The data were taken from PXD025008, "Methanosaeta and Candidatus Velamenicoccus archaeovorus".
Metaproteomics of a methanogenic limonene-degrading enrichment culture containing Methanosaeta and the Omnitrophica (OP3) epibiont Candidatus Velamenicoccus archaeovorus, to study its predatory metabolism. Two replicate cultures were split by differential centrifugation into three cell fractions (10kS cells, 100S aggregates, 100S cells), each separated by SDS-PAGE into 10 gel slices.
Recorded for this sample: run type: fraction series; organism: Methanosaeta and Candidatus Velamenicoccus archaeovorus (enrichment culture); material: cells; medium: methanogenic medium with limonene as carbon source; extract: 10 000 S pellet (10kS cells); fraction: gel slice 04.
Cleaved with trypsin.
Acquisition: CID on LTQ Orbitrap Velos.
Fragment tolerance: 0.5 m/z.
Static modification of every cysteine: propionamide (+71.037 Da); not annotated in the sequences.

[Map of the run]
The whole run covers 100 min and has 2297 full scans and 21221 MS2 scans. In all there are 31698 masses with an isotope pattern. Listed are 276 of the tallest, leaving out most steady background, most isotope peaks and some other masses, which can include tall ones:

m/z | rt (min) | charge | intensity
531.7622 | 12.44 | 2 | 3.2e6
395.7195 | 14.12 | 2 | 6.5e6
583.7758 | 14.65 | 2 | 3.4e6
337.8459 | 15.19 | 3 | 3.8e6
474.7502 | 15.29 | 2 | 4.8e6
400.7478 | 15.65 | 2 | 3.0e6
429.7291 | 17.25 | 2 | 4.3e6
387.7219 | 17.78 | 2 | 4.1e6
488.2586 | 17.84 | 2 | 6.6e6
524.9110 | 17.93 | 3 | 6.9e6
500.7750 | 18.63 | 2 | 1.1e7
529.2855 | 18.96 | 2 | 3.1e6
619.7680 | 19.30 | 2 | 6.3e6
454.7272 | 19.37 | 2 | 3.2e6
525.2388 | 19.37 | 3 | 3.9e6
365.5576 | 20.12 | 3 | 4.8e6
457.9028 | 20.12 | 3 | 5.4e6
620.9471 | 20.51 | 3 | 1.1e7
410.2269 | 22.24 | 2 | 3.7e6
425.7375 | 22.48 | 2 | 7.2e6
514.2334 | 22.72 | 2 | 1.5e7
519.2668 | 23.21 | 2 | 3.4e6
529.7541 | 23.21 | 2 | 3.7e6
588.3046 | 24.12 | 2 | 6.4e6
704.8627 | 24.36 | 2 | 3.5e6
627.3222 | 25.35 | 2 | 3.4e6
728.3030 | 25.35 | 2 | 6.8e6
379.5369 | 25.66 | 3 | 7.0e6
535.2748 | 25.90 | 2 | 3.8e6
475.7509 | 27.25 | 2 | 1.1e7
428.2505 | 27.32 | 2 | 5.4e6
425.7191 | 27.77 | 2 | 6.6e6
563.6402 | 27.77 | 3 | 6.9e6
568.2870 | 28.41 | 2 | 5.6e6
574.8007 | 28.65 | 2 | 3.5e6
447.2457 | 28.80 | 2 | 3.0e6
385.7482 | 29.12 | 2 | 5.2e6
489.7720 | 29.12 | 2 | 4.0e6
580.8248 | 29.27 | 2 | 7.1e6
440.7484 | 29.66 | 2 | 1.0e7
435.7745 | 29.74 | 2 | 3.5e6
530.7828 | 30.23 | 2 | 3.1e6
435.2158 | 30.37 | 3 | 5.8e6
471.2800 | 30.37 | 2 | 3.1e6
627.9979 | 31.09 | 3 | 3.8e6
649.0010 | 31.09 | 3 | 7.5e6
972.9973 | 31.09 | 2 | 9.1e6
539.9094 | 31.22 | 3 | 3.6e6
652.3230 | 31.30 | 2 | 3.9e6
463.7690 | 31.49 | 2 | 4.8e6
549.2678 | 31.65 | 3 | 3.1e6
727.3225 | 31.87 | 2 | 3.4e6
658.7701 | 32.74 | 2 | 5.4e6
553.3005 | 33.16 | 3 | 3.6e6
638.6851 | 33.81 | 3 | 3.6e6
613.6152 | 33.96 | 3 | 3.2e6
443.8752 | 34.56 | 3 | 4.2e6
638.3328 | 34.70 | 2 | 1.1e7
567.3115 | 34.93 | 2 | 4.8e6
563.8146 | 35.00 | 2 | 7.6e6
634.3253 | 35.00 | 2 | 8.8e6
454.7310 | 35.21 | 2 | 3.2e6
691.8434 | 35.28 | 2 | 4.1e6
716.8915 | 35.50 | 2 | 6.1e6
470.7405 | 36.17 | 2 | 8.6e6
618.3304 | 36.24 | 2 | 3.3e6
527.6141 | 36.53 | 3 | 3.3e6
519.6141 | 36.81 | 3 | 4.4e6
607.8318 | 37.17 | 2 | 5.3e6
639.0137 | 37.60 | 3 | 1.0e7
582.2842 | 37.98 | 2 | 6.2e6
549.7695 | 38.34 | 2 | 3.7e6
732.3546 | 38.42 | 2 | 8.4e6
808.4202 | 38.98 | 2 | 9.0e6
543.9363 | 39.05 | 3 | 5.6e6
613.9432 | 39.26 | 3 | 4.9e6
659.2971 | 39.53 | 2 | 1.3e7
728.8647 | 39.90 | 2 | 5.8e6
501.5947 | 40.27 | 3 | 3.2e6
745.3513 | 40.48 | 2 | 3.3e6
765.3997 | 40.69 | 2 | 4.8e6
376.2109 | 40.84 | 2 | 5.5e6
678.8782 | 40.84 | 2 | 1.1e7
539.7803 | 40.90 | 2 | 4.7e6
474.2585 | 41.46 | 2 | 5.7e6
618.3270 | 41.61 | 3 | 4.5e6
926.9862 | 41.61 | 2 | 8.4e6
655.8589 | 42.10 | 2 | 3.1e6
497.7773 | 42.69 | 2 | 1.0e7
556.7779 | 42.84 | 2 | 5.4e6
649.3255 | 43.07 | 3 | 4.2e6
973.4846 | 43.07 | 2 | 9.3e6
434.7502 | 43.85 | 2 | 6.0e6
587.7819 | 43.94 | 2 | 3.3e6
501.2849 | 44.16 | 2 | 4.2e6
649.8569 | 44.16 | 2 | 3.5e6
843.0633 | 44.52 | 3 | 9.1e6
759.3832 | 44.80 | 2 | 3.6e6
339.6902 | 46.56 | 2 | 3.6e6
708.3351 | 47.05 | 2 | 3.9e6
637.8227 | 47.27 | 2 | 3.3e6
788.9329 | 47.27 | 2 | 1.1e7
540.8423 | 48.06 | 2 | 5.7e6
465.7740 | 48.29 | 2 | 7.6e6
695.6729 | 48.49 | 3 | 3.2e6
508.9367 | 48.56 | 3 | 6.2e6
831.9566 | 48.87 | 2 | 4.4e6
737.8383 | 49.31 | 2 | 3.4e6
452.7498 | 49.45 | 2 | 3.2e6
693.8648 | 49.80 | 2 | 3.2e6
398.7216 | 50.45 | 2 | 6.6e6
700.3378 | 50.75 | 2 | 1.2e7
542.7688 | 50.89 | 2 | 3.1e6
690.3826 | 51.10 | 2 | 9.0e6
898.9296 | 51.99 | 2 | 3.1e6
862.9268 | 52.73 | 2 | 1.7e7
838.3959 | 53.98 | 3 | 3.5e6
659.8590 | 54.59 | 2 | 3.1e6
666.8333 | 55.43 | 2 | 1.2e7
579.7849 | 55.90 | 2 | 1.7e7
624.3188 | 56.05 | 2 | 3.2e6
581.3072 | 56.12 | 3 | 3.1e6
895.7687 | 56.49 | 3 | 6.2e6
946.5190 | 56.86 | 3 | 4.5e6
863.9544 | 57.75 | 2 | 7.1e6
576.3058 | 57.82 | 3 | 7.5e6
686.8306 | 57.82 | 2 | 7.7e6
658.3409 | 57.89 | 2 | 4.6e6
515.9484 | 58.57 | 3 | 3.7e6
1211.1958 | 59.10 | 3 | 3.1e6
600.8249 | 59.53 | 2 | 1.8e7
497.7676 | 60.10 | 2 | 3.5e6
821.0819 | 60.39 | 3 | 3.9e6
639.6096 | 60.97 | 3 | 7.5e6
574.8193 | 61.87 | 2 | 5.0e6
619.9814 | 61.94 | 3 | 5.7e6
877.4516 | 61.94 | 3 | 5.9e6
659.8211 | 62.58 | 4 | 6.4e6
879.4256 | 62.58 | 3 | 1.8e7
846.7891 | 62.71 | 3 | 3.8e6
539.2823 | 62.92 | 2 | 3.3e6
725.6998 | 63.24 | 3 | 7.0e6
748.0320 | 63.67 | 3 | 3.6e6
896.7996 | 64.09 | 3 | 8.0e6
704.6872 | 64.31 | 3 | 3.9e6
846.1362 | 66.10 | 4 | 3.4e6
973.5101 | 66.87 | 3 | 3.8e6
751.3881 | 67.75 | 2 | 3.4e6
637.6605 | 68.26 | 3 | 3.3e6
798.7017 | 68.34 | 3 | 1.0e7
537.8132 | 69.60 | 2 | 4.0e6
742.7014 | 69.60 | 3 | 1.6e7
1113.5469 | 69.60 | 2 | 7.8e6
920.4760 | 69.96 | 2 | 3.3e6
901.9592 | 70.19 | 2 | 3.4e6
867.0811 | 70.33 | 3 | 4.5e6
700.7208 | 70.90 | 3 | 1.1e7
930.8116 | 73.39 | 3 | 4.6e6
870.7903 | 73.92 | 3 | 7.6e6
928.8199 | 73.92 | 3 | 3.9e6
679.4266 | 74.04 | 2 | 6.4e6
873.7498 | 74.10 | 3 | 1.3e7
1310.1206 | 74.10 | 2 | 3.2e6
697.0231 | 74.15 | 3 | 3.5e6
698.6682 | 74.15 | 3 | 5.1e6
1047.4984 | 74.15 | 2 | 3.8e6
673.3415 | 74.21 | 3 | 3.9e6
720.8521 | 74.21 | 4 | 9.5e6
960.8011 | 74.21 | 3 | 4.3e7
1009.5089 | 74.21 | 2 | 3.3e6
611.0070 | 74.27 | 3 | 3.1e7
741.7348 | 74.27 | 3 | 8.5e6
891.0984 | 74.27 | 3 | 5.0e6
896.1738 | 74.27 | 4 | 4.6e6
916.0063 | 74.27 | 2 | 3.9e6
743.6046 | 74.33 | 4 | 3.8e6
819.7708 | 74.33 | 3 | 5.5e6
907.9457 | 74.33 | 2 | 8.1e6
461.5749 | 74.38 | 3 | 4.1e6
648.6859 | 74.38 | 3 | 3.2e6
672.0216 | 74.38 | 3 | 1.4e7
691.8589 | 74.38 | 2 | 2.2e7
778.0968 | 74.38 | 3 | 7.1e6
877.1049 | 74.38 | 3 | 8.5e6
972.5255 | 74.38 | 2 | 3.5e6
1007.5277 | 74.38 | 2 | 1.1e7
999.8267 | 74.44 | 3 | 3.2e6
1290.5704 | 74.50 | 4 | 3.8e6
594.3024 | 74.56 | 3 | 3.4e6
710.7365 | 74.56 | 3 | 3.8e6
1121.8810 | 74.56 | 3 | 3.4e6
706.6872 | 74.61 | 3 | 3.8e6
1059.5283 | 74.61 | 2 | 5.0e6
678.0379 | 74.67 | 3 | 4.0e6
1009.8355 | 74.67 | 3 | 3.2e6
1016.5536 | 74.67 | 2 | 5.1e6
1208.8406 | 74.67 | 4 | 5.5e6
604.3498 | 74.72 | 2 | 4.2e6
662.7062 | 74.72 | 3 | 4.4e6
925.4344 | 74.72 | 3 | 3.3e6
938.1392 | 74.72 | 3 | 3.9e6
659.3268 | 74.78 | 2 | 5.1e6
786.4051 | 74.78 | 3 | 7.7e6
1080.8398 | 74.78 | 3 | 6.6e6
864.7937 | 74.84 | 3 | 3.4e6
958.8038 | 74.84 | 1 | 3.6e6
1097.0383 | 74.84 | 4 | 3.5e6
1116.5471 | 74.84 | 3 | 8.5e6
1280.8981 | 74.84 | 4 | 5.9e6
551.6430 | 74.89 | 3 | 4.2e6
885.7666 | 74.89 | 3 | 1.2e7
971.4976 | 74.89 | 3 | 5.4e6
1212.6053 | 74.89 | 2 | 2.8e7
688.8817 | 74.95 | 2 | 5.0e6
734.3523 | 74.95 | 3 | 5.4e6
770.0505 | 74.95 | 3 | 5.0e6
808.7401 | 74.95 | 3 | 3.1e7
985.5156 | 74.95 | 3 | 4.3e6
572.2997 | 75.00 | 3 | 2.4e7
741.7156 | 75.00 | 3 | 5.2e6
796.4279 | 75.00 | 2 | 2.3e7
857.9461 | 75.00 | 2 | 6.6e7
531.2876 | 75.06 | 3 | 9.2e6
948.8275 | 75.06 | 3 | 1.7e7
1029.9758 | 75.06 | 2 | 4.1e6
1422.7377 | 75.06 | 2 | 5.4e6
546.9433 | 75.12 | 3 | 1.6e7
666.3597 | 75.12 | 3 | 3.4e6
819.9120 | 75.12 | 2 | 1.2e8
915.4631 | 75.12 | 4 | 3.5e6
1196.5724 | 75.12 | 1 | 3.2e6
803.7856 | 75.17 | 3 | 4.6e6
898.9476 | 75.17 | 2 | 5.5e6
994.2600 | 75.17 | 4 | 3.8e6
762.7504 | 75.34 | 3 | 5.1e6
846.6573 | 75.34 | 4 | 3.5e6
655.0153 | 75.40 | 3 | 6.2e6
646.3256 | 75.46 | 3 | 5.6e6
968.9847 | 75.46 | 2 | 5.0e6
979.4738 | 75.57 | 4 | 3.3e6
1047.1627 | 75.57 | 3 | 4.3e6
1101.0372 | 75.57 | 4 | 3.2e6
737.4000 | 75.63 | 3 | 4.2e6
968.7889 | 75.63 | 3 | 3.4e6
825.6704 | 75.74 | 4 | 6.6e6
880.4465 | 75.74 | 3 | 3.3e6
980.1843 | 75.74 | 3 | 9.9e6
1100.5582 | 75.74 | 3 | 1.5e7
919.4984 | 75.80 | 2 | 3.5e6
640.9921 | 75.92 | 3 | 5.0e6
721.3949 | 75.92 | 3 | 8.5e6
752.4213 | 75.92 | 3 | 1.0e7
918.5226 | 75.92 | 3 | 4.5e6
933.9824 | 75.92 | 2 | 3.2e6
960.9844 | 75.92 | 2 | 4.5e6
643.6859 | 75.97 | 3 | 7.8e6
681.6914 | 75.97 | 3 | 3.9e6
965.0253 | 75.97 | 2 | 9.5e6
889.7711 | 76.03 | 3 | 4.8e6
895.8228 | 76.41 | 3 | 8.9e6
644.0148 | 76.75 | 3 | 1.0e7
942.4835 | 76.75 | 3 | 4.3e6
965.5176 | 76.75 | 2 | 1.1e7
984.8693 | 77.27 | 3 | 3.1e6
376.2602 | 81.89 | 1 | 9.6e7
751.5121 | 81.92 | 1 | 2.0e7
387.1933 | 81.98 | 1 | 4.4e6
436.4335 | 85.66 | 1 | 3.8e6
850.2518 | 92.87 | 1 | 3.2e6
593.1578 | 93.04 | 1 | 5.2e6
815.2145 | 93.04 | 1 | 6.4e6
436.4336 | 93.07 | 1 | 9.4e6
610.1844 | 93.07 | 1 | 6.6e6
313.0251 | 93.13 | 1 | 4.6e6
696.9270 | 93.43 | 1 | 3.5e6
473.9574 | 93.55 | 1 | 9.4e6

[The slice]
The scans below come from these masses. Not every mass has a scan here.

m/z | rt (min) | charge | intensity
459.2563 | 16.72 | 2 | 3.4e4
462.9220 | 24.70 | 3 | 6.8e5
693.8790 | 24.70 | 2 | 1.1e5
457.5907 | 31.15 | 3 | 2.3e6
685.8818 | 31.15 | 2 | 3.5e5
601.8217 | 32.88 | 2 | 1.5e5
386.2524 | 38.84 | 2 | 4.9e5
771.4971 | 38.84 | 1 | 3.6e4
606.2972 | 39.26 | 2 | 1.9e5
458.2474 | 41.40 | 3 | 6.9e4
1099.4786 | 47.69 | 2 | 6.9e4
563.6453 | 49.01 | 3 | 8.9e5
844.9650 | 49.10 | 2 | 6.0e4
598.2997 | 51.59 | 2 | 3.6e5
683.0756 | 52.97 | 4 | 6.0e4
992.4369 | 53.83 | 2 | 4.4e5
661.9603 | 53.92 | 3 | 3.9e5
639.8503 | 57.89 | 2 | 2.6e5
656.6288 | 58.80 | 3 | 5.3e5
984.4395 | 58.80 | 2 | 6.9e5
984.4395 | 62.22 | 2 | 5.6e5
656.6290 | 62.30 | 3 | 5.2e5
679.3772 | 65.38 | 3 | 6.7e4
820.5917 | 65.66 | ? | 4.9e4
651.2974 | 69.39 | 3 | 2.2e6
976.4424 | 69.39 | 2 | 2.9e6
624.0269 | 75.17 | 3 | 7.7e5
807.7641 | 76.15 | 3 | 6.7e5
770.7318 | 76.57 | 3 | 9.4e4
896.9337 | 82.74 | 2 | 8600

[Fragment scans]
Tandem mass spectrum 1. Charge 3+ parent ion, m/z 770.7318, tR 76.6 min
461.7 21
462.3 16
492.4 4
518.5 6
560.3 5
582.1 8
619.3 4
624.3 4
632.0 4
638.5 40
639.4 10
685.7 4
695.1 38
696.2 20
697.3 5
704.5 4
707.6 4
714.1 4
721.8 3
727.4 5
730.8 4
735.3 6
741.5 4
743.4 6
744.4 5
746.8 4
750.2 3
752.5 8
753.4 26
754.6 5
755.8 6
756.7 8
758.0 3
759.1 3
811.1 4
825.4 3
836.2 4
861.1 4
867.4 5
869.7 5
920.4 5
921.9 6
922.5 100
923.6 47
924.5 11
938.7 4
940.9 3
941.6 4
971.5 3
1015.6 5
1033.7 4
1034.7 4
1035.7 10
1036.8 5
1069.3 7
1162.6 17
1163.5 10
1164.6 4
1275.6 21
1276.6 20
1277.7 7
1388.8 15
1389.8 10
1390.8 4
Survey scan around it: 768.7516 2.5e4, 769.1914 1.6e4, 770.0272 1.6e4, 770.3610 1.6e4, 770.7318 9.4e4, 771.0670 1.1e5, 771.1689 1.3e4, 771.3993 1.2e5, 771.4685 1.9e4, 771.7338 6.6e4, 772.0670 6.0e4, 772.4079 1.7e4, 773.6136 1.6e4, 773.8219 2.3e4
Peak labels: 461.7 (y8²⁺) | 492.4 (y4) | 560.3 (b5-H2O) | 638.5 (b12²⁺) | 695.1 (b13²⁺) | 743.4 (b14²⁺) | 825.4 (y7) | 920.4 (b9) | 922.5 (y8) | 923.6 (y8 M+1) | 1035.7 (y9) | 1036.8 (y9 M+1) | 1162.6 (b11) | 1163.5 (b11 M+1) | 1275.6 (b12) | 1276.6 (b12 M+1) | 1388.8 (b13) | 1389.8 (b13 M+1)
Shortlist:
  EGLMFGEGVLEILPEGFGFLR: almost certain, 99%

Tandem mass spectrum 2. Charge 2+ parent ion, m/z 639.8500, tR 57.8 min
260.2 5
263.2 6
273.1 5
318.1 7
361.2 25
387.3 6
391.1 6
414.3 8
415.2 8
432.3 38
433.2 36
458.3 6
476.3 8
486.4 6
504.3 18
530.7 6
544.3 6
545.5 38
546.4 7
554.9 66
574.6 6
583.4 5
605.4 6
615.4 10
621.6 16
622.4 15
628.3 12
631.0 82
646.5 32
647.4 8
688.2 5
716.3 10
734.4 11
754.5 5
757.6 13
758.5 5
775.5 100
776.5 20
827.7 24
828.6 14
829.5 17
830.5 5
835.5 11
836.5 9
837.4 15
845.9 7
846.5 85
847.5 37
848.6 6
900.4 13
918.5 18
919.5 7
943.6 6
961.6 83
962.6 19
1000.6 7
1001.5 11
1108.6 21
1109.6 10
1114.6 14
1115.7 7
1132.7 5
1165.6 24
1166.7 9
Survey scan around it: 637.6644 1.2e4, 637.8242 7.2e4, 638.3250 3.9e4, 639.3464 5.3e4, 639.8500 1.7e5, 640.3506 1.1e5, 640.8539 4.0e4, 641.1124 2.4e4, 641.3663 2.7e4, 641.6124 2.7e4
Peak labels: 260.2 (y2) | 318.1 (b3) | 361.2 (y3) | 414.3 (y4-H2O) | 415.2 (b4-H2O) | 432.3 (y4) | 476.3 (a5) | 486.4 (b5-H2O) | 504.3 (b5) | 545.5 (y5) | 546.4 (y5 M+1) | 554.9 (y10²⁺) | 583.4 (y11²⁺) | 605.4 (a6) | 615.4 (b6-H2O) | 631.0 (precursor-H2O²⁺) | 646.5 (y6) | 647.4 (y6 M+1) | 716.3 (b7-H2O) | 734.4 (b7) | 757.6 (y7-H2O) | 775.5 (y7) | 776.5 (y7 M+1) | 829.5 (b8-H2O or y8-NH3) | 846.5 (y8) | 900.4 (b9-H2O) | 918.5 (b9) | 919.5 (b9 M+1) | 943.6 (y9-H2O) | 961.6 (y9) | 962.6 (y9 M+1) | 1001.5 (b10-H2O) | 1108.6 (y10) | 1109.6 (y10 M+1) | 1114.6 (b11-H2O) | 1115.7 (b11-H2O M+1) | 1132.7 (b11) | 1165.6 (y11) | 1166.7 (y11 M+1)
Shortlist:
  LGFDAETLATIK: almost certain, 99%

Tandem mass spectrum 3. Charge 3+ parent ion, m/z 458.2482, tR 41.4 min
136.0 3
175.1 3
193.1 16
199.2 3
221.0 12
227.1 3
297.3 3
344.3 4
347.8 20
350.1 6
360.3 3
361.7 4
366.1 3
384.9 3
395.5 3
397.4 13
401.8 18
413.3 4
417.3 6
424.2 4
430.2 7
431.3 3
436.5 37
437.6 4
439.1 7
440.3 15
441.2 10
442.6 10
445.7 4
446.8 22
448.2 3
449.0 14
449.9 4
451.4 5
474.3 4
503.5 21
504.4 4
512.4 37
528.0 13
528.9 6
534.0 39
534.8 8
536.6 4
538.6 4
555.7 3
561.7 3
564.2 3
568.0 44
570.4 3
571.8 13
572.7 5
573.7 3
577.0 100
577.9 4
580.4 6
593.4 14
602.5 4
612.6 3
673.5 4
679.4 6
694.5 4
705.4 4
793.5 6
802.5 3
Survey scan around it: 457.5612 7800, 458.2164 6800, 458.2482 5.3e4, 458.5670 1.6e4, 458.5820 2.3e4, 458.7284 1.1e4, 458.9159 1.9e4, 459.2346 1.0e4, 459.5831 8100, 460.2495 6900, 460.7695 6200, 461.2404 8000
Peak labels: 136.0 (immonium Y) | 193.1 (a2) | 221.0 (b2) | 347.8 (y6²⁺) | 350.1 (b3) | 397.4 (y7²⁺) | 446.8 (y8²⁺) | 503.5 (y9-H2O²⁺) | 512.4 (y9²⁺) | 568.0 (y10-H2O²⁺) | 577.0 (y10²⁺) | 593.4 (y5) | 679.4 (b6) | 694.5 (y6) | 793.5 (y7)
Shortlist:
  GYEMVVTPHVLK: almost certain, 99%

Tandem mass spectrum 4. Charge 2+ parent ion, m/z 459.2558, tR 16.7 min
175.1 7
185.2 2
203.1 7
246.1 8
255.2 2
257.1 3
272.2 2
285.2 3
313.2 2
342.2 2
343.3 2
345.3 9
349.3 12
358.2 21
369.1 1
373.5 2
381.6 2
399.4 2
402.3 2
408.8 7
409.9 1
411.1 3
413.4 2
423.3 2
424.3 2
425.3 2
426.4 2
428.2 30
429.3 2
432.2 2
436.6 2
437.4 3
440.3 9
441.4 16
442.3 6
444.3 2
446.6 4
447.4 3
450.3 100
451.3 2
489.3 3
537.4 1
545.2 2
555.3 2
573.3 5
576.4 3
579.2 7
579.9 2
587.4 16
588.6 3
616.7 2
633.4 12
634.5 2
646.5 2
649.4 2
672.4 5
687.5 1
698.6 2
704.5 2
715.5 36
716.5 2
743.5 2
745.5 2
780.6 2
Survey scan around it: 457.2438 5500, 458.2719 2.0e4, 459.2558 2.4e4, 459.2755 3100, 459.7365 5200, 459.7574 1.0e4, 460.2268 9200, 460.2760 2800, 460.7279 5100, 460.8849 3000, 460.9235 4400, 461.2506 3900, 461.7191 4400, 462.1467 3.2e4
Peak labels: 203.1 (b2) | 246.1 (y2) | 313.2 (b3-H2O) | 345.3 (y3) | 349.3 (y6-H2O²⁺) | 358.2 (y6²⁺) | 408.8 (y7²⁺) | 440.3 (y4-H2O) | 450.3 (precursor-H2O²⁺) | 573.3 (b5) | 587.4 (y5) | 588.6 (y5 M+1) | 672.4 (b6) | 715.5 (y6) | 716.5 (y6 M+1) | 743.5 (b7)
Shortlist:
  TTQELVAR: almost certain, 99%

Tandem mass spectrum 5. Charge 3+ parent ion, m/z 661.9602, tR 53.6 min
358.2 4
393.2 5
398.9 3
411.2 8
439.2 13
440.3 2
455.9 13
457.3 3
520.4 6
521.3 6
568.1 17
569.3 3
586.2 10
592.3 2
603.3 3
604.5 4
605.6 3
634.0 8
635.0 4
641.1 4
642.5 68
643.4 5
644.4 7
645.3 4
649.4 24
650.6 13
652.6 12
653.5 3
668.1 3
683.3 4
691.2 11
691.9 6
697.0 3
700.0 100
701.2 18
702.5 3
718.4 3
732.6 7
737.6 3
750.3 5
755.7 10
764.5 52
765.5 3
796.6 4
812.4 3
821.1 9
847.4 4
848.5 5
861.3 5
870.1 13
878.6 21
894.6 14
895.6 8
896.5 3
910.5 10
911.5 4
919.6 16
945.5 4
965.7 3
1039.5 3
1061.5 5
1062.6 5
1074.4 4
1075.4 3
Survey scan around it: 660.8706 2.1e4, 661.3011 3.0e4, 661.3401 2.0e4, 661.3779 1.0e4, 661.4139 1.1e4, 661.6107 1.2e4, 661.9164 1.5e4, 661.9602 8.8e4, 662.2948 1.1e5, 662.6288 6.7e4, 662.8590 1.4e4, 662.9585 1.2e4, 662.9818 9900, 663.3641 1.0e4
Peak labels: 393.2 (y3) | 439.2 (b4-H2O) | 440.3 (b4-H2O M+1) | 455.9 (y8²⁺) | 457.3 (b4) | 520.4 (y9²⁺) | 521.3 (y4) | 568.1 (b5-H2O) | 586.2 (b5) | 592.3 (y5) | 642.5 (y11²⁺) | 649.4 (y6) | 650.6 (y6 M+1) | 683.3 (b6-H2O) | 700.0 (y12²⁺) | 764.5 (y13²⁺) | 821.1 (y14²⁺) | 878.6 (y15²⁺) | 910.5 (y8) | 911.5 (y8 M+1) | 919.6 (b16²⁺) | 945.5 (b8) | 1039.5 (y9) | 1074.4 (b9) | 1075.4 (b9 M+1)
Shortlist:
  EVDLEDPFENM(ox)GAQM(ox)VK: almost certain, 99%

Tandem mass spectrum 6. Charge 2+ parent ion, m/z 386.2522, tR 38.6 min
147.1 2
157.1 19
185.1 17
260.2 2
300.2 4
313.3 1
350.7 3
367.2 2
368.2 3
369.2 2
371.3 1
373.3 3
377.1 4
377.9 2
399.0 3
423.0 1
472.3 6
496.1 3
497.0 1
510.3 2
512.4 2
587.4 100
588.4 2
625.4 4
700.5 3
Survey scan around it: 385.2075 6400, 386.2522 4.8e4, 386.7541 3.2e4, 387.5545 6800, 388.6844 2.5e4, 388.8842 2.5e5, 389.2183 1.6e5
Peak labels: 147.1 (y1) | 157.1 (a2) | 185.1 (b2) | 260.2 (y2) | 300.2 (b3) | 350.7 (y6²⁺) | 373.3 (y3) | 472.3 (y4) | 512.4 (b5) | 587.4 (y5) | 588.4 (y5 M+1) | 625.4 (b6) | 700.5 (y6)
Shortlist:
  ALDVILK: almost certain, 99%

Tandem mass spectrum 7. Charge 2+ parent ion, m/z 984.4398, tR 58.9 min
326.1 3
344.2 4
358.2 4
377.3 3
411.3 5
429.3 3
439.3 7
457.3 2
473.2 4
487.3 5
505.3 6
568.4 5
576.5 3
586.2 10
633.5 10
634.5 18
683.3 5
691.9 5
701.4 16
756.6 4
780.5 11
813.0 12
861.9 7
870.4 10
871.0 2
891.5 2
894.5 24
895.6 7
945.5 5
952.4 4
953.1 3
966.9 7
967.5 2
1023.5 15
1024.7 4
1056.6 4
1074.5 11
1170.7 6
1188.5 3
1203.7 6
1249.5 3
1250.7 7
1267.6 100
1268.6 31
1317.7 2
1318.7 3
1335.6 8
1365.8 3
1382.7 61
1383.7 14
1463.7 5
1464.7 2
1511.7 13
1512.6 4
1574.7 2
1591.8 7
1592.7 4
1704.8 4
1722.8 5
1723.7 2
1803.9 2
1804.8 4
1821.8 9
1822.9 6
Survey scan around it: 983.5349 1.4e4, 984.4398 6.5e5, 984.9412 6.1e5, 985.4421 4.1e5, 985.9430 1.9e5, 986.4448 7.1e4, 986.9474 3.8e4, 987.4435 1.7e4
Relative to scan 5, this peptide measures about 15.99 Da lighter. Shared peaks include scan 5's b4, b8 and b9. Moved by the same mass: scan 5's y3 to 377.3, y4 to 505.3, y5 to 576.5, y6 to 633.5, y8 to 894.5.
Peak labels: 326.1 (b3-H2O) | 344.2 (b3) | 377.3 (y3) | 429.3 (a4) | 439.3 (b4-H2O) | 457.3 (b4) | 487.3 (y4-H2O) | 505.3 (y4) | 568.4 (b5-H2O) | 576.5 (y5) | 586.2 (b5 or y10²⁺) | 633.5 (y6) | 634.5 (y11²⁺) | 683.3 (b6-H2O) | 691.9 (y12²⁺) | 701.4 (b6) | 756.6 (y13²⁺) | 780.5 (y7) | 813.0 (y14²⁺) | 870.4 (y15²⁺) | 894.5 (y8) | 895.6 (y8 M+1) | 945.5 (b8) | 1023.5 (y9) | 1024.7 (y9 M+1) | 1056.6 (b9-H2O) | 1074.5 (b9) | 1188.5 (b10) | 1250.7 (y11-NH3) | 1267.6 (y11) | 1268.6 (y11 M+1) | 1335.6 (b11) | 1382.7 (y12) | 1383.7 (y12 M+1) | 1463.7 (b13) | 1464.7 (b13 M+1) | 1511.7 (y13) | 1512.6 (y13 M+1) | 1574.7 (b14-NH3) | 1591.8 (b14) | 1592.7 (b14 M+1) | 1704.8 (b15-H2O) | 1803.9 (b16-H2O) | 1804.8 (b16-NH3) | 1821.8 (b16) | 1822.9 (b16 M+1)
Shortlist:
  EVDLEDPFENM(ox)GAQMVK: almost certain, 99%

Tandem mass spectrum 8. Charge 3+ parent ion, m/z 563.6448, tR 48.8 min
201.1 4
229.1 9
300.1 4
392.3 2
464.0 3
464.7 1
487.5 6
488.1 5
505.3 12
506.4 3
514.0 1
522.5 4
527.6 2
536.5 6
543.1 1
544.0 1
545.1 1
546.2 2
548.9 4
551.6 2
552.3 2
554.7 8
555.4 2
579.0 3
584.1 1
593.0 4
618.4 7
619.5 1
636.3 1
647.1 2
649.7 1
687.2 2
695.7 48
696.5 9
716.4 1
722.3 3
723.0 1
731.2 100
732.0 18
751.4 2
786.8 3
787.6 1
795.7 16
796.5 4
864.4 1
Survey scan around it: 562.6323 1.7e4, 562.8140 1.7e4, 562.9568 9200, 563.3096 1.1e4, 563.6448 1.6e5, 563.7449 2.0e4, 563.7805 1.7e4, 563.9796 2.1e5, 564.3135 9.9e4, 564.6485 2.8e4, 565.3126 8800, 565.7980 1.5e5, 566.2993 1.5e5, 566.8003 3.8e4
Peak labels: 201.1 (a2) | 229.1 (b2) | 300.1 (b3) | 505.3 (y5) | 506.4 (y5 M+1) | 593.0 (b11²⁺) | 618.4 (y6) | 619.5 (y6 M+1) | 695.7 (y13²⁺) | 731.2 (y14²⁺) | 795.7 (y15²⁺)
Shortlist:
  VEAPFGDKNLILSTGK: almost certain, 99%

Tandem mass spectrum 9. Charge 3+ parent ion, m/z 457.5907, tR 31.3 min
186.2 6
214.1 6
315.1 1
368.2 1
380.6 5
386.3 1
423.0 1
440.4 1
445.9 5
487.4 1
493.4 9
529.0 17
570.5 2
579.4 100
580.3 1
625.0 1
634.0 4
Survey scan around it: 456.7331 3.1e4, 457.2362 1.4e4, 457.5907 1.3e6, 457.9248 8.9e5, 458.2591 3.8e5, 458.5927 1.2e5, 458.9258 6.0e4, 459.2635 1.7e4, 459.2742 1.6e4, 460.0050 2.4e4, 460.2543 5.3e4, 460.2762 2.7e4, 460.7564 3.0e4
Peak labels: 186.2 (a2) | 214.1 (b2) | 493.4 (y9²⁺) | 529.0 (y10²⁺) | 570.5 (y11-H2O²⁺) | 579.4 (y11²⁺)
Shortlist:
  NVTAGVNPMALKR: highly likely, 90%

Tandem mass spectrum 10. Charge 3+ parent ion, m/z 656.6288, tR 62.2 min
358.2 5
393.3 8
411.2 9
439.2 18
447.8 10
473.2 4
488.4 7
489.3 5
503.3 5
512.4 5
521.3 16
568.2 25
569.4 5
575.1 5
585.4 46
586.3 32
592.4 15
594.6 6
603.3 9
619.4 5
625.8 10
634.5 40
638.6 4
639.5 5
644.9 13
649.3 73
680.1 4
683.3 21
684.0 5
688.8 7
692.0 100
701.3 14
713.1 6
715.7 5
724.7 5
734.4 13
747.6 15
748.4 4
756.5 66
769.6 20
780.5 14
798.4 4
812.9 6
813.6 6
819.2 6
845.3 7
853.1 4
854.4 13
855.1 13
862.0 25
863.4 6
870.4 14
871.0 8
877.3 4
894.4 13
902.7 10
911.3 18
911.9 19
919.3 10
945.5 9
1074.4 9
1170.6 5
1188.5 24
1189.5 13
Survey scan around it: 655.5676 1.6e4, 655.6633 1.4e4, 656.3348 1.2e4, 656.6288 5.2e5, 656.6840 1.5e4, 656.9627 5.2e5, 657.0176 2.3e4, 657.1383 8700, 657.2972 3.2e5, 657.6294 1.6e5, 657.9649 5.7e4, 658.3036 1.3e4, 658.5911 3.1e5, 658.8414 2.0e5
The same neutral mass as scan 7, at another charge, but 3 min later. A modification may sit on another residue here, which would move the fragments between the two sites. Shared peaks include scan 7's b9, b10, y8, y11²⁺, y12²⁺, y13²⁺, y14²⁺ and y15²⁺.
Peak labels: 393.3 (y3) | 447.8 (y8²⁺) | 473.2 (b8²⁺) | 512.4 (y9²⁺) | 521.3 (y4) | 568.2 (b5-H2O) | 569.4 (b5-H2O M+1) | 592.4 (y5) | 634.5 (y11²⁺) | 649.3 (y6) | 683.3 (b6-H2O) | 688.8 (b12²⁺) | 692.0 (y12²⁺) | 701.3 (b6) | 747.6 (y13-H2O²⁺) | 756.5 (y13²⁺) | 798.4 (b7) | 812.9 (y14²⁺) | 870.4 (y15²⁺) | 894.4 (y8) | 945.5 (b8) | 1074.4 (b9) | 1170.6 (y10) | 1188.5 (b10) | 1189.5 (b10 M+1)
Shortlist:
  EVDLEDPFENMGAQM(ox)VK: almost certain, 99%

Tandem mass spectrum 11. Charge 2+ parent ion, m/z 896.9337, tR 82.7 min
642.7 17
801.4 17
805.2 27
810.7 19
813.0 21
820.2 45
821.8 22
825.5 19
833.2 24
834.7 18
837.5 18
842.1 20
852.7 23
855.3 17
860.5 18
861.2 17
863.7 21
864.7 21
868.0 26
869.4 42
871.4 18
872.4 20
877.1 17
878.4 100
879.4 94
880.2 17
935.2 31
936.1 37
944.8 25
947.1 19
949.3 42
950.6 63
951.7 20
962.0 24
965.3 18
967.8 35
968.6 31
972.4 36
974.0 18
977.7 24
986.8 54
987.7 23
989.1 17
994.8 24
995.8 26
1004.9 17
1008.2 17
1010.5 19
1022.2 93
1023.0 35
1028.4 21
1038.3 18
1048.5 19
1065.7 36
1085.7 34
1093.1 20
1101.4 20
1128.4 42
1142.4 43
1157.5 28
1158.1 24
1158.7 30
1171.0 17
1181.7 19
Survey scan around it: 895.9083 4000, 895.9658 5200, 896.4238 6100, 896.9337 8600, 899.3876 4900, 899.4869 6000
Peak labels: none made
Shortlist: no peptide assigned

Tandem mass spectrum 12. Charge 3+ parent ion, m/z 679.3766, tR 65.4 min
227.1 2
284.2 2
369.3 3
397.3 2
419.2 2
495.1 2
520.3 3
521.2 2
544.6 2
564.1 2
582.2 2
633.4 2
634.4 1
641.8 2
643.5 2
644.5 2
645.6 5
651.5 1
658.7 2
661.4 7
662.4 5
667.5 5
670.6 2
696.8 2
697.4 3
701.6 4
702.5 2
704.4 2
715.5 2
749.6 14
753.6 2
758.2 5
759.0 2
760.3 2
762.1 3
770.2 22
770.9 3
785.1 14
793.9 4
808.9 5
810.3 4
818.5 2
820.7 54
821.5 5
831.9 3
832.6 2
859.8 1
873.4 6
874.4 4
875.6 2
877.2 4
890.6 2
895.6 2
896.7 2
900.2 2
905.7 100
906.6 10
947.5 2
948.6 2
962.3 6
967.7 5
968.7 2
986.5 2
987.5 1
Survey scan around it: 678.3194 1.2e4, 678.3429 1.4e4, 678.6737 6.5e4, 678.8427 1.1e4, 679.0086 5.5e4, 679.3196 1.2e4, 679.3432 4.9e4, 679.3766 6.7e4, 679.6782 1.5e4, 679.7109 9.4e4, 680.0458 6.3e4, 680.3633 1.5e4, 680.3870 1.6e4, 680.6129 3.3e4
Peak labels: 227.1 (b2) | 284.2 (b3) | 397.3 (b4) | 644.5 (y6) | 661.4 (b14²⁺) | 749.6 (y15²⁺) | 753.6 (b16²⁺) | 785.1 (y16²⁺) | 820.7 (y17²⁺) | 873.4 (y9) | 874.4 (y9 M+1) | 877.2 (y18²⁺) | 905.7 (y19²⁺)
Shortlist:
  ILGIAAPFGHDASAALLVDGK: almost certain, 99%

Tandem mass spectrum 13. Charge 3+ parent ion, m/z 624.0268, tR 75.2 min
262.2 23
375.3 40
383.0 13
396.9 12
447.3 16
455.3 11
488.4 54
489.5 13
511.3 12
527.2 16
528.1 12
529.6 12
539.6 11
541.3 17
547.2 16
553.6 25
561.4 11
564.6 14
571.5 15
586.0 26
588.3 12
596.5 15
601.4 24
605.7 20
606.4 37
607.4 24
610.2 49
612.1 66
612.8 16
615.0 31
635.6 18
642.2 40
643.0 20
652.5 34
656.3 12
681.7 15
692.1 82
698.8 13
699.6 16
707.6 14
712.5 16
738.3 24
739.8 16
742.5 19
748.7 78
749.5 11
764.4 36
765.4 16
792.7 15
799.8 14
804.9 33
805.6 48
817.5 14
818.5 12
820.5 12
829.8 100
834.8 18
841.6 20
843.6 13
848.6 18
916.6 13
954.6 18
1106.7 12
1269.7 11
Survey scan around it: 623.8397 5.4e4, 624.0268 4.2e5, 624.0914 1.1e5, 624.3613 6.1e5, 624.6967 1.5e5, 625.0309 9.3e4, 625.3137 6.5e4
Peak labels: 262.2 (y2) | 375.3 (y3) | 447.3 (y7²⁺) | 488.4 (y4) | 511.3 (a5) | 561.4 (y9²⁺) | 601.4 (y5) | 610.2 (y10²⁺) | 635.6 (b11²⁺) | 652.5 (b6) | 692.1 (b12²⁺) | 748.7 (b13²⁺) | 764.4 (y6) | 765.4 (y6 M+1) | 804.9 (b14²⁺) | 829.8 (y14²⁺) | 848.6 (b15²⁺) | 1106.7 (b10) | 1269.7 (b11)
Shortlist:
  IVPQTLPDLEYLLLSR: almost certain, 99%

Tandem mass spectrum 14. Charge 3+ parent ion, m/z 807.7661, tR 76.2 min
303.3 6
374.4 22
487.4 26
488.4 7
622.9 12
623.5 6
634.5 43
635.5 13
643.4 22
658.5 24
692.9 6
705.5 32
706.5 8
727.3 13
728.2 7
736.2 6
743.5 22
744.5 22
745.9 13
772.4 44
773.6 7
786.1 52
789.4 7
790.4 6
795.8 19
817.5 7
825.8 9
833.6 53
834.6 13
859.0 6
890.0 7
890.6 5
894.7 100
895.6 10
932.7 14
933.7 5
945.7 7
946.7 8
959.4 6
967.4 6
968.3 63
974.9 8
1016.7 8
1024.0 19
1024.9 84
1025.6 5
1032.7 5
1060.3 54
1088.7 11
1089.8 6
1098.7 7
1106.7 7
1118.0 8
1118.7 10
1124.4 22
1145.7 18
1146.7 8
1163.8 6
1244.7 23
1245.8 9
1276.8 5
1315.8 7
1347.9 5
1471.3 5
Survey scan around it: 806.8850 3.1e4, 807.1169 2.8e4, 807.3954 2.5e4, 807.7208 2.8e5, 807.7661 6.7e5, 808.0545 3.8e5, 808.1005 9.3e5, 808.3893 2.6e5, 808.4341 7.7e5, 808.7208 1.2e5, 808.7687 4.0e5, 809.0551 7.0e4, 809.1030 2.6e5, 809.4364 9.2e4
Peak labels: 303.3 (y2) | 374.4 (y3) | 487.4 (y4) | 488.4 (y4 M+1) | 622.9 (b11²⁺) | 634.5 (y5) | 635.5 (y5 M+1) | 643.4 (b6) | 658.5 (b12²⁺) | 692.9 (b13-H2O²⁺) | 705.5 (y6) | 706.5 (y6 M+1) | 745.9 (b14²⁺) | 772.4 (b7) | 773.6 (b7 M+1) | 786.1 (b15-H2O²⁺) | 825.8 (y15²⁺) | 833.6 (y7) | 834.6 (y7 M+1) | 859.0 (b16²⁺) | 890.0 (y16²⁺) | 894.7 (b17²⁺) | 932.7 (y8) | 933.7 (y8 M+1) | 946.7 (y17²⁺) | 968.3 (b18²⁺) | 1024.9 (b19²⁺) | 1032.7 (b9) | 1060.3 (b20²⁺) | 1088.7 (y10-H2O) | 1089.8 (y10-H2O M+1) | 1106.7 (y10) | 1124.4 (b21²⁺) | 1145.7 (b10) | 1146.7 (b10 M+1) | 1244.7 (b11) | 1245.8 (b11 M+1) | 1276.8 (y12) | 1315.8 (b12)
Shortlist:
  LLDMGLEPYLVASSVQAFIAQR: almost certain, 99%

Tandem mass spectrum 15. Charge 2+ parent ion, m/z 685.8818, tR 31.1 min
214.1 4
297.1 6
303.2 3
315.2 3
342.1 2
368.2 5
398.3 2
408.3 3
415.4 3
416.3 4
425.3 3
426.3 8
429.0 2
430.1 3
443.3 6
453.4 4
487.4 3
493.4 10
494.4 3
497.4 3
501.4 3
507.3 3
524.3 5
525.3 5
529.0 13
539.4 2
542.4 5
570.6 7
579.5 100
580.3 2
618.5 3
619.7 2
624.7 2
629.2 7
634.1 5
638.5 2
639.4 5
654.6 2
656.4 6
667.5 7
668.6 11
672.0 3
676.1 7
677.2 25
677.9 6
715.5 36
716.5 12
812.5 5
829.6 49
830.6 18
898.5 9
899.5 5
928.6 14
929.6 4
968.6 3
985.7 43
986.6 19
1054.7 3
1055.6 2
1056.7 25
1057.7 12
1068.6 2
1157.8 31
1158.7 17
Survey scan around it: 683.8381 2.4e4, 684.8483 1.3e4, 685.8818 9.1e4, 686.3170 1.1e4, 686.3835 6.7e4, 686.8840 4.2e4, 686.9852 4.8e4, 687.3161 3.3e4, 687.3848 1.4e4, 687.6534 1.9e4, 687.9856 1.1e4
The same neutral mass as scan 9, at another charge and at about the same time. Recurring here: scan 9's y9²⁺, y10²⁺ and y11²⁺.
Peak labels: 303.2 (y2) | 315.2 (b3) | 368.2 (b4-H2O) | 398.3 (y3-H2O) | 416.3 (y3) | 425.3 (b5-H2O) | 426.3 (b5-NH3) | 443.3 (b5) | 487.4 (y4) | 493.4 (y9²⁺) | 524.3 (b6-H2O) | 525.3 (b6-NH3) | 529.0 (y10²⁺) | 542.4 (b6) | 579.5 (y11²⁺) | 618.5 (y5) | 638.5 (b7-H2O) | 639.4 (b7-NH3) | 656.4 (b7) | 677.2 (precursor-H2O²⁺) | 715.5 (y6) | 716.5 (y6 M+1) | 812.5 (y7-NH3) | 829.6 (y7) | 830.6 (y7 M+1) | 928.6 (y8) | 929.6 (y8 M+1) | 968.6 (y9-NH3) | 985.7 (y9) | 986.6 (y9 M+1) | 1056.7 (y10) | 1057.7 (y10 M+1) | 1068.6 (b11) | 1157.8 (y11) | 1158.7 (y11 M+1)
Shortlist:
  NVTAGVNPMALKR: almost certain, 99%

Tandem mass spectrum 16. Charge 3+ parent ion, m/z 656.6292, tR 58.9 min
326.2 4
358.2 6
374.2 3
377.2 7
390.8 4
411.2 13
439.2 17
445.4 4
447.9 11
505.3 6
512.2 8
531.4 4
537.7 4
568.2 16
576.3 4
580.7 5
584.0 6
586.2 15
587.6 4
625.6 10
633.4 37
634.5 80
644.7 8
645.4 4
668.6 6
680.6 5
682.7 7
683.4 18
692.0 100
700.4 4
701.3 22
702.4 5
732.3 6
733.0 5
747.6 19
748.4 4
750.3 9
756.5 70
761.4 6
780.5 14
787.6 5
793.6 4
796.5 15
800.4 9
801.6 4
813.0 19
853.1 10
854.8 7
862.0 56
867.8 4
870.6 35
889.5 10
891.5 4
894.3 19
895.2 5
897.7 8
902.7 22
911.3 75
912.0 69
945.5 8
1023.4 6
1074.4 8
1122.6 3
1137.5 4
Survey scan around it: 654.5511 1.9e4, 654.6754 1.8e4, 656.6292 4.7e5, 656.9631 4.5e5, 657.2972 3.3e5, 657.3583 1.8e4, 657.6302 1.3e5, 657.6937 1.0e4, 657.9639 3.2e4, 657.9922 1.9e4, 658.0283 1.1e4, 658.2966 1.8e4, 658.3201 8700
Same neutral mass as scan 7, at another charge and at about the same time. The peaks in common include that scan's y7, y8, y9, y11²⁺, y12²⁺, y13²⁺, y14²⁺ and y15²⁺.
Peak labels: 326.2 (b3-H2O) | 377.2 (y3) | 439.2 (b4-H2O or y8-NH3²⁺) | 447.9 (y8²⁺) | 505.3 (y4) | 512.2 (y9²⁺) | 537.7 (b9²⁺) | 568.2 (b5-H2O) | 576.3 (y5) | 633.4 (y6) | 634.5 (y11²⁺) | 692.0 (y12²⁺) | 701.3 (b6) | 702.4 (b6 M+1) | 756.5 (y13²⁺) | 780.5 (y7) | 796.5 (b14²⁺) | 813.0 (y14²⁺) | 853.1 (b15-H2O²⁺) | 862.0 (b15²⁺) | 870.6 (y15²⁺) | 894.3 (y8) | 895.2 (y8 M+1) | 902.7 (b16-H2O²⁺) | 911.3 (b16²⁺) | 945.5 (b8) | 1023.4 (y9) | 1074.4 (b9)
Shortlist:
  EVDLEDPFENM(ox)GAQMVK: almost certain, 99%

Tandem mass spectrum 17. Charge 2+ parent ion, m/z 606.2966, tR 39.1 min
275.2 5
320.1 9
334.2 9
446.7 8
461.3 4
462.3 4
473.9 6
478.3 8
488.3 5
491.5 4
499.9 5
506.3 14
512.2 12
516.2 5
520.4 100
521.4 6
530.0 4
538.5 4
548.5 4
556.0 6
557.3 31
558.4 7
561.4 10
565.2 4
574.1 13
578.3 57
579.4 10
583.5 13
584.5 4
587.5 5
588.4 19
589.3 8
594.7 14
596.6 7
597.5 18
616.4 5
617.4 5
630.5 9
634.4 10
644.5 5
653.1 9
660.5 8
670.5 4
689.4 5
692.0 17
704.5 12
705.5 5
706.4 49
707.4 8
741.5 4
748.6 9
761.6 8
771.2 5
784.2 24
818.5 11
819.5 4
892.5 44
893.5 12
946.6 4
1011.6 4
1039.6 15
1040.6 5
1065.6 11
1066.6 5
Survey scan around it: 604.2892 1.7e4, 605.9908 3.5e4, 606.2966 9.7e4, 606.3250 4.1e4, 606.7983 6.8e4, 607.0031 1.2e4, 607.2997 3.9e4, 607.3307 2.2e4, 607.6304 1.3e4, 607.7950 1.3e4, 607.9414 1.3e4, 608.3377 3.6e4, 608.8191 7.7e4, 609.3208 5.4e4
Peak labels: 320.1 (b3) | 446.7 (y7²⁺) | 478.3 (a4) | 488.3 (b4-H2O) | 506.3 (b4) | 520.4 (y8²⁺) | 521.4 (y4) | 556.0 (y9²⁺) | 578.3 (y5) | 579.4 (y5 M+1) | 597.5 (precursor-H2O²⁺) | 616.4 (b5-H2O) | 634.4 (b5) | 689.4 (y6-NH3) | 706.4 (y6) | 707.4 (y6 M+1) | 892.5 (y7) | 893.5 (y7 M+1) | 1039.6 (y8) | 1040.6 (y8 M+1) | 1065.6 (b9) | 1066.6 (b9 M+1)
Shortlist:
  TAFWQGM(ox)NIK: almost certain, 99%

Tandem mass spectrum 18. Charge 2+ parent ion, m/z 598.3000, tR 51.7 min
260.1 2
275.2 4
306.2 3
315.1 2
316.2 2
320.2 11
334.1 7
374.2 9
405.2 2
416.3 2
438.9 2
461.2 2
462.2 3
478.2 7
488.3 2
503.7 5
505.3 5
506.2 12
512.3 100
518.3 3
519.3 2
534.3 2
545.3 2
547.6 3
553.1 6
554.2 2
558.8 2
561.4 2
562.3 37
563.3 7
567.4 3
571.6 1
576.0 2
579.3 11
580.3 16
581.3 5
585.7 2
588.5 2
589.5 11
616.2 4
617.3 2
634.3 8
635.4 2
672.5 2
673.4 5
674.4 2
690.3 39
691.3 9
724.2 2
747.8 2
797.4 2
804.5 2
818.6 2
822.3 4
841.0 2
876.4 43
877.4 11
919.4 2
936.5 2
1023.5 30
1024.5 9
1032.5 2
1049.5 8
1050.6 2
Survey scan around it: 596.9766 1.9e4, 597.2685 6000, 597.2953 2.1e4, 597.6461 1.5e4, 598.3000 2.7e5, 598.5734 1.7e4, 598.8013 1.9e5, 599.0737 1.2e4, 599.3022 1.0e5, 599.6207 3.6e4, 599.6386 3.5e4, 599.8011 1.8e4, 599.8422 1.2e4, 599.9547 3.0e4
Relative to scan 17, this peptide measures about 15.99 Da lighter. The peaks in common include scan 17's b3, b4 and b5. Shifted by that mass: scan 17's b9 to 1049.5, y4 to 505.3, y5 to 562.3, y6 to 690.3, y7 to 876.4.
Peak labels: 320.2 (b3) | 374.2 (y3) | 478.2 (a4) | 505.3 (y4) | 506.2 (b4) | 512.3 (y8²⁺) | 562.3 (y5) | 563.3 (y5 M+1) | 589.5 (precursor-H2O²⁺) | 634.3 (b5) | 635.4 (b5 M+1) | 690.3 (y6) | 822.3 (b7) | 876.4 (y7) | 877.4 (y7 M+1) | 919.4 (b8-NH3) | 936.5 (b8) | 1023.5 (y8) | 1024.5 (y8 M+1) | 1032.5 (b9-NH3) | 1049.5 (b9) | 1050.6 (b9 M+1)
Shortlist:
  TAFWQGMNIK: almost certain, 99%

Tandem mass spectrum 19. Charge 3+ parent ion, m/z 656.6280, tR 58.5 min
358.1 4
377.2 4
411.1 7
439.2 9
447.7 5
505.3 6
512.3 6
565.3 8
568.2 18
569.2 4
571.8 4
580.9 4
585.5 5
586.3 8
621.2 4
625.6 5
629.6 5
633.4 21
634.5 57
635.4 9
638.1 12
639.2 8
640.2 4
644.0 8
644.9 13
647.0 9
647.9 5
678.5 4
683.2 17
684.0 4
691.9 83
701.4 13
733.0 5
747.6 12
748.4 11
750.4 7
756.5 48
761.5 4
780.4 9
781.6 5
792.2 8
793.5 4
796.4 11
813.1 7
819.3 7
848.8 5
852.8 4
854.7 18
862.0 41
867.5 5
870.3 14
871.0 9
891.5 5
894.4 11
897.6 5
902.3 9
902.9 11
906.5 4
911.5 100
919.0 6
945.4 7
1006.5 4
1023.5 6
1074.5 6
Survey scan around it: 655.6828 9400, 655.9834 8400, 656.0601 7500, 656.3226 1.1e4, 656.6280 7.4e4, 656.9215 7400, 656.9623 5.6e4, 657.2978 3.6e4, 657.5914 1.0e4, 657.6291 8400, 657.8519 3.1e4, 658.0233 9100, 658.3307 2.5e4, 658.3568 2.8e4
The same precursor as scan 10, but 4 min earlier. A modification may sit on another residue here, which would move the fragments between the two sites. Recurring here: scan 10's b9, y8, y9²⁺, y11²⁺, y12²⁺, y13²⁺, y14²⁺ and y15²⁺.
Peak labels: 377.2 (y3) | 505.3 (y4) | 512.3 (y9²⁺) | 568.2 (b5-H2O) | 569.2 (b5-H2O M+1) | 586.3 (b5) | 633.4 (y6) | 634.5 (y11²⁺) | 691.9 (y12²⁺) | 701.4 (b6) | 747.6 (y13-H2O²⁺) | 756.5 (y13²⁺) | 780.4 (y7) | 781.6 (y7 M+1) | 796.4 (b14²⁺) | 813.1 (y14²⁺) | 862.0 (b15²⁺) | 870.3 (y15²⁺) | 894.4 (y8) | 911.5 (b16²⁺) | 945.4 (b8) | 1023.5 (y9) | 1074.5 (b9)
Shortlist:
  EVDLEDPFENM(ox)GAQMVK: almost certain, 99%

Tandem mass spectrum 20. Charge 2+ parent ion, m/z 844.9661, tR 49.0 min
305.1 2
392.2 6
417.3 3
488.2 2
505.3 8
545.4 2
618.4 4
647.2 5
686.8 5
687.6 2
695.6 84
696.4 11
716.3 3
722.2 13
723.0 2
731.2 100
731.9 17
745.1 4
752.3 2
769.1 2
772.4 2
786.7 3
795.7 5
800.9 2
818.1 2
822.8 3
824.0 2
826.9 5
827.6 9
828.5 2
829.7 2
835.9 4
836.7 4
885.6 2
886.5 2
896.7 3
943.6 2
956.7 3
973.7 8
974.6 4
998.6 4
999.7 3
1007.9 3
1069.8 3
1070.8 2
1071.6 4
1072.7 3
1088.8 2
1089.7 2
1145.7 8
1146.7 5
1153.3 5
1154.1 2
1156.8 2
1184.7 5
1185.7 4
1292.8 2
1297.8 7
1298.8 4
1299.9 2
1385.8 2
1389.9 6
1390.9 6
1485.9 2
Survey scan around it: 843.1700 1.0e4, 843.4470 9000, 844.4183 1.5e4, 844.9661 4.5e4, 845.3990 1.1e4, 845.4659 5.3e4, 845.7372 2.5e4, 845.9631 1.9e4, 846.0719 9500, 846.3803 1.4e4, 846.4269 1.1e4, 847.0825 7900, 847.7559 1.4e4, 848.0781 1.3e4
The same neutral mass as scan 8, in a different charge state and at about the same time. Shared peaks include that scan's y5, y6, y13²⁺, y14²⁺ and y15²⁺.
Peak labels: 305.1 (y3) | 392.2 (y4) | 505.3 (y5) | 618.4 (y6) | 695.6 (y13²⁺) | 716.3 (b7) | 722.2 (y14-H2O²⁺) | 731.2 (y14²⁺) | 795.7 (y15²⁺) | 827.6 (y8-H2O) | 956.7 (y9-NH3) | 973.7 (y9) | 974.6 (y9 M+1) | 1145.7 (y11) | 1146.7 (y11 M+1) | 1184.7 (b11) | 1185.7 (b11 M+1) | 1297.8 (b12) | 1298.8 (b12 M+1) | 1389.9 (y13) | 1390.9 (y13 M+1) | 1485.9 (b14)
Shortlist:
  VEAPFGDKNLILSTGK: almost certain, 99%

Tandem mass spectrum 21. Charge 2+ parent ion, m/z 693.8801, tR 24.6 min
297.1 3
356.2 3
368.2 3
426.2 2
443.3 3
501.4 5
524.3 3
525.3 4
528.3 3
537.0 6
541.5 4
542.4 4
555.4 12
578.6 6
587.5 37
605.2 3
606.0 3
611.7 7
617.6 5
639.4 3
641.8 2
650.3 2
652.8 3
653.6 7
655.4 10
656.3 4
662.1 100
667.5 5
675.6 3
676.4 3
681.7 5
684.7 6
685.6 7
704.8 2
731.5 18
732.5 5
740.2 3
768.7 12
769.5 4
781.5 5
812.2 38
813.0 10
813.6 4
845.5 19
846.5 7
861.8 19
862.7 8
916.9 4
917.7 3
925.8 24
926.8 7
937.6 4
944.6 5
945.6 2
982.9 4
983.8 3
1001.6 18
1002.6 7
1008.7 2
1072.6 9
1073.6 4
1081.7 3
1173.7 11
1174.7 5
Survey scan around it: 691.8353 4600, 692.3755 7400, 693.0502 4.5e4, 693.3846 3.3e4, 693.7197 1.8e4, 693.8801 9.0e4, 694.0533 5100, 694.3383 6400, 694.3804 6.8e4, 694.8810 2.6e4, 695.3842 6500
Relative to scan 15, this peptide measures about 16.00 Da heavier. Shared peaks include that scan's b5 and b6. Shifted by that mass: scan 15's y6 to 731.5, y7 to 845.5, y8 to 944.6, y9 to 1001.6, y10 to 1072.6.
Peak labels: 297.1 (b3-H2O) | 368.2 (b4-H2O) | 426.2 (b5-NH3) | 443.3 (b5) | 524.3 (b6-H2O) | 525.3 (b6-NH3) | 542.4 (b6) | 587.5 (y11²⁺) | 639.4 (b7-NH3) | 731.5 (y6) | 732.5 (y6 M+1) | 845.5 (y7) | 846.5 (y7 M+1) | 944.6 (y8) | 945.6 (y8 M+1) | 1001.6 (y9) | 1002.6 (y9 M+1) | 1072.6 (y10) | 1073.6 (y10 M+1) | 1173.7 (y11) | 1174.7 (y11 M+1)
Shortlist:
  NVTAGVNPM(ox)ALKR: almost certain, 99%

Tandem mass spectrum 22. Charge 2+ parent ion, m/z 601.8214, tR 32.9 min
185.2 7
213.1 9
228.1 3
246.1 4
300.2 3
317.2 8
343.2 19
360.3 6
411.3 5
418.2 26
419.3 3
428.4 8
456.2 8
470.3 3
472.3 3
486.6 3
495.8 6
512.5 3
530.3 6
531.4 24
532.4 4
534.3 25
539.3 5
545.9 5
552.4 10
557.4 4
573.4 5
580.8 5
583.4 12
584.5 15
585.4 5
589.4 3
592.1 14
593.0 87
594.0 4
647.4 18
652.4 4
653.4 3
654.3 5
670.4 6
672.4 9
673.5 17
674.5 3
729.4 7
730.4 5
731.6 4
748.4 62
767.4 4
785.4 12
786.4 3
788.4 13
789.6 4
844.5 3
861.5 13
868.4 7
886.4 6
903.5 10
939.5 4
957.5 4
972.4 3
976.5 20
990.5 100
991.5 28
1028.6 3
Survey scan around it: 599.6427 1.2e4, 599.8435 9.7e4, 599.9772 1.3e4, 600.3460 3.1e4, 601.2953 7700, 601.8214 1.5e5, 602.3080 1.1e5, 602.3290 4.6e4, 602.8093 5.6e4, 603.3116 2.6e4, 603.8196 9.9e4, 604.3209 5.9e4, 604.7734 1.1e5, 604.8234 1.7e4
Peak labels: 185.2 (a2) | 213.1 (b2) | 228.1 (y2-H2O) | 246.1 (y2) | 317.2 (y3) | 418.2 (y4) | 419.3 (y4 M+1) | 495.8 (y10²⁺) | 530.3 (b5) | 531.4 (y5) | 532.4 (y5 M+1) | 552.4 (y11²⁺) | 593.0 (precursor-H2O²⁺) | 654.3 (b7-H2O) | 672.4 (b7) | 673.5 (y7) | 674.5 (y7 M+1) | 767.4 (b8-H2O) | 785.4 (b8) | 786.4 (b8 M+1) | 788.4 (y8) | 789.6 (y8 M+1) | 868.4 (b9-H2O) | 903.5 (y9) | 939.5 (b10-H2O) | 957.5 (b10) | 972.4 (y10-H2O) | 990.5 (y10) | 991.5 (y10 M+1) | 1028.6 (b11)
Shortlist:
  VLSDDAALTAAR: almost certain, 99%

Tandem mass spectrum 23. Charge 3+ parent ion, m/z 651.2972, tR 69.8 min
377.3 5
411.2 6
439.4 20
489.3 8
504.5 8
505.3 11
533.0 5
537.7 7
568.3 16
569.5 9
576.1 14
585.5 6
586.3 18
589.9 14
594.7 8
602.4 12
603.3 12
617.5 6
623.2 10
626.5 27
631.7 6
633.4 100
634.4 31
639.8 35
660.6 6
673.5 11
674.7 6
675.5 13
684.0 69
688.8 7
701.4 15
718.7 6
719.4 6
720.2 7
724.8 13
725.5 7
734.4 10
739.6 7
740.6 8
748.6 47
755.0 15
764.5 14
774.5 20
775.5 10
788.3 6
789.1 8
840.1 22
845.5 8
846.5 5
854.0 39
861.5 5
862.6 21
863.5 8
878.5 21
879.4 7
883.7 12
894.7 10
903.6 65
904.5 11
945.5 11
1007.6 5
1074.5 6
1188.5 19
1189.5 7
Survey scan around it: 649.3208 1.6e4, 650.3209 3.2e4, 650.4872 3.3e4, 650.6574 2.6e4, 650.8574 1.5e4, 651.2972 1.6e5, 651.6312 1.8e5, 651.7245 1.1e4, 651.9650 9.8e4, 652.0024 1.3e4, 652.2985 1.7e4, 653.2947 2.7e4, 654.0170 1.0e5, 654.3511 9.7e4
Against scan 19, the neutral mass is about 15.99 Da lighter. The peaks in common include that scan's b5, b6, b8, b9, y3, y4 and y6. Shifted by that mass, divided by the ion's charge: scan 19's b15²⁺ to 854.0, b16²⁺ to 903.6, y7 to 764.5, y8 to 878.5, y9 to 1007.6.
Peak labels: 377.3 (y3) | 504.5 (y9²⁺) | 505.3 (y4) | 537.7 (b9²⁺) | 568.3 (b5-H2O) | 586.3 (b5) | 626.5 (y11²⁺) | 633.4 (y6) | 634.4 (y6 M+1) | 684.0 (y12²⁺) | 688.8 (b12²⁺) | 701.4 (b6) | 724.8 (b13²⁺) | 748.6 (y13²⁺) | 764.5 (y7) | 854.0 (b15²⁺) | 861.5 (y8-NH3) | 862.6 (y15²⁺) | 878.5 (y8) | 879.4 (y8 M+1) | 894.7 (b16-H2O²⁺) | 903.6 (b16²⁺) | 945.5 (b8) | 1007.6 (y9) | 1074.5 (b9) | 1188.5 (b10) | 1189.5 (b10 M+1)
Shortlist:
  EVDLEDPFENMGAQMVK: almost certain, 99%

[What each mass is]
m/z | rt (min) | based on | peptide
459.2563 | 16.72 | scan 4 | TTQELVAR
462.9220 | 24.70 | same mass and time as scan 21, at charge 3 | NVTAGVNPM(ox)ALKR
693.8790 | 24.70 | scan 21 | NVTAGVNPM(ox)ALKR
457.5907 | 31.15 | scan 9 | NVTAGVNPMALKR
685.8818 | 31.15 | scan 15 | NVTAGVNPMALKR
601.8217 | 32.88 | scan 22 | VLSDDAALTAAR
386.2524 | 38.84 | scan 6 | ALDVILK
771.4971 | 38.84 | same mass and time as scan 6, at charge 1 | ALDVILK
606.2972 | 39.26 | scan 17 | TAFWQGM(ox)NIK
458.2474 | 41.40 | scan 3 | GYEMVVTPHVLK
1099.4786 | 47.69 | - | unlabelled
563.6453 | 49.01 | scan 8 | VEAPFGDKNLILSTGK
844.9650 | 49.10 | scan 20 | VEAPFGDKNLILSTGK
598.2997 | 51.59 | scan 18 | TAFWQGMNIK
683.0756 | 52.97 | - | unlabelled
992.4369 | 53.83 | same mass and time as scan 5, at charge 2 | EVDLEDPFENM(ox)GAQM(ox)VK
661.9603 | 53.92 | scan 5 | EVDLEDPFENM(ox)GAQM(ox)VK
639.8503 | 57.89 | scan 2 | LGFDAETLATIK
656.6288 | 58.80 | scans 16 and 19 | EVDLEDPFENM(ox)GAQMVK
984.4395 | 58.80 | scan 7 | EVDLEDPFENM(ox)GAQMVK
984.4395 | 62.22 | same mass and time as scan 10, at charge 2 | EVDLEDPFENMGAQM(ox)VK
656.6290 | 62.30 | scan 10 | EVDLEDPFENMGAQM(ox)VK
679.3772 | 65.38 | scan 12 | ILGIAAPFGHDASAALLVDGK
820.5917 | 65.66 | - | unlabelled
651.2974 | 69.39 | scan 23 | EVDLEDPFENMGAQMVK
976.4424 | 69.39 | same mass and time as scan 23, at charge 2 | EVDLEDPFENMGAQMVK
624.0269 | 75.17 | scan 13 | IVPQTLPDLEYLLLSR
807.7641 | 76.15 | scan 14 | LLDMGLEPYLVASSVQAFIAQR
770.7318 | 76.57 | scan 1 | EGLMFGEGVLEILPEGFGFLR
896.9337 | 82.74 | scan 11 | unlabelled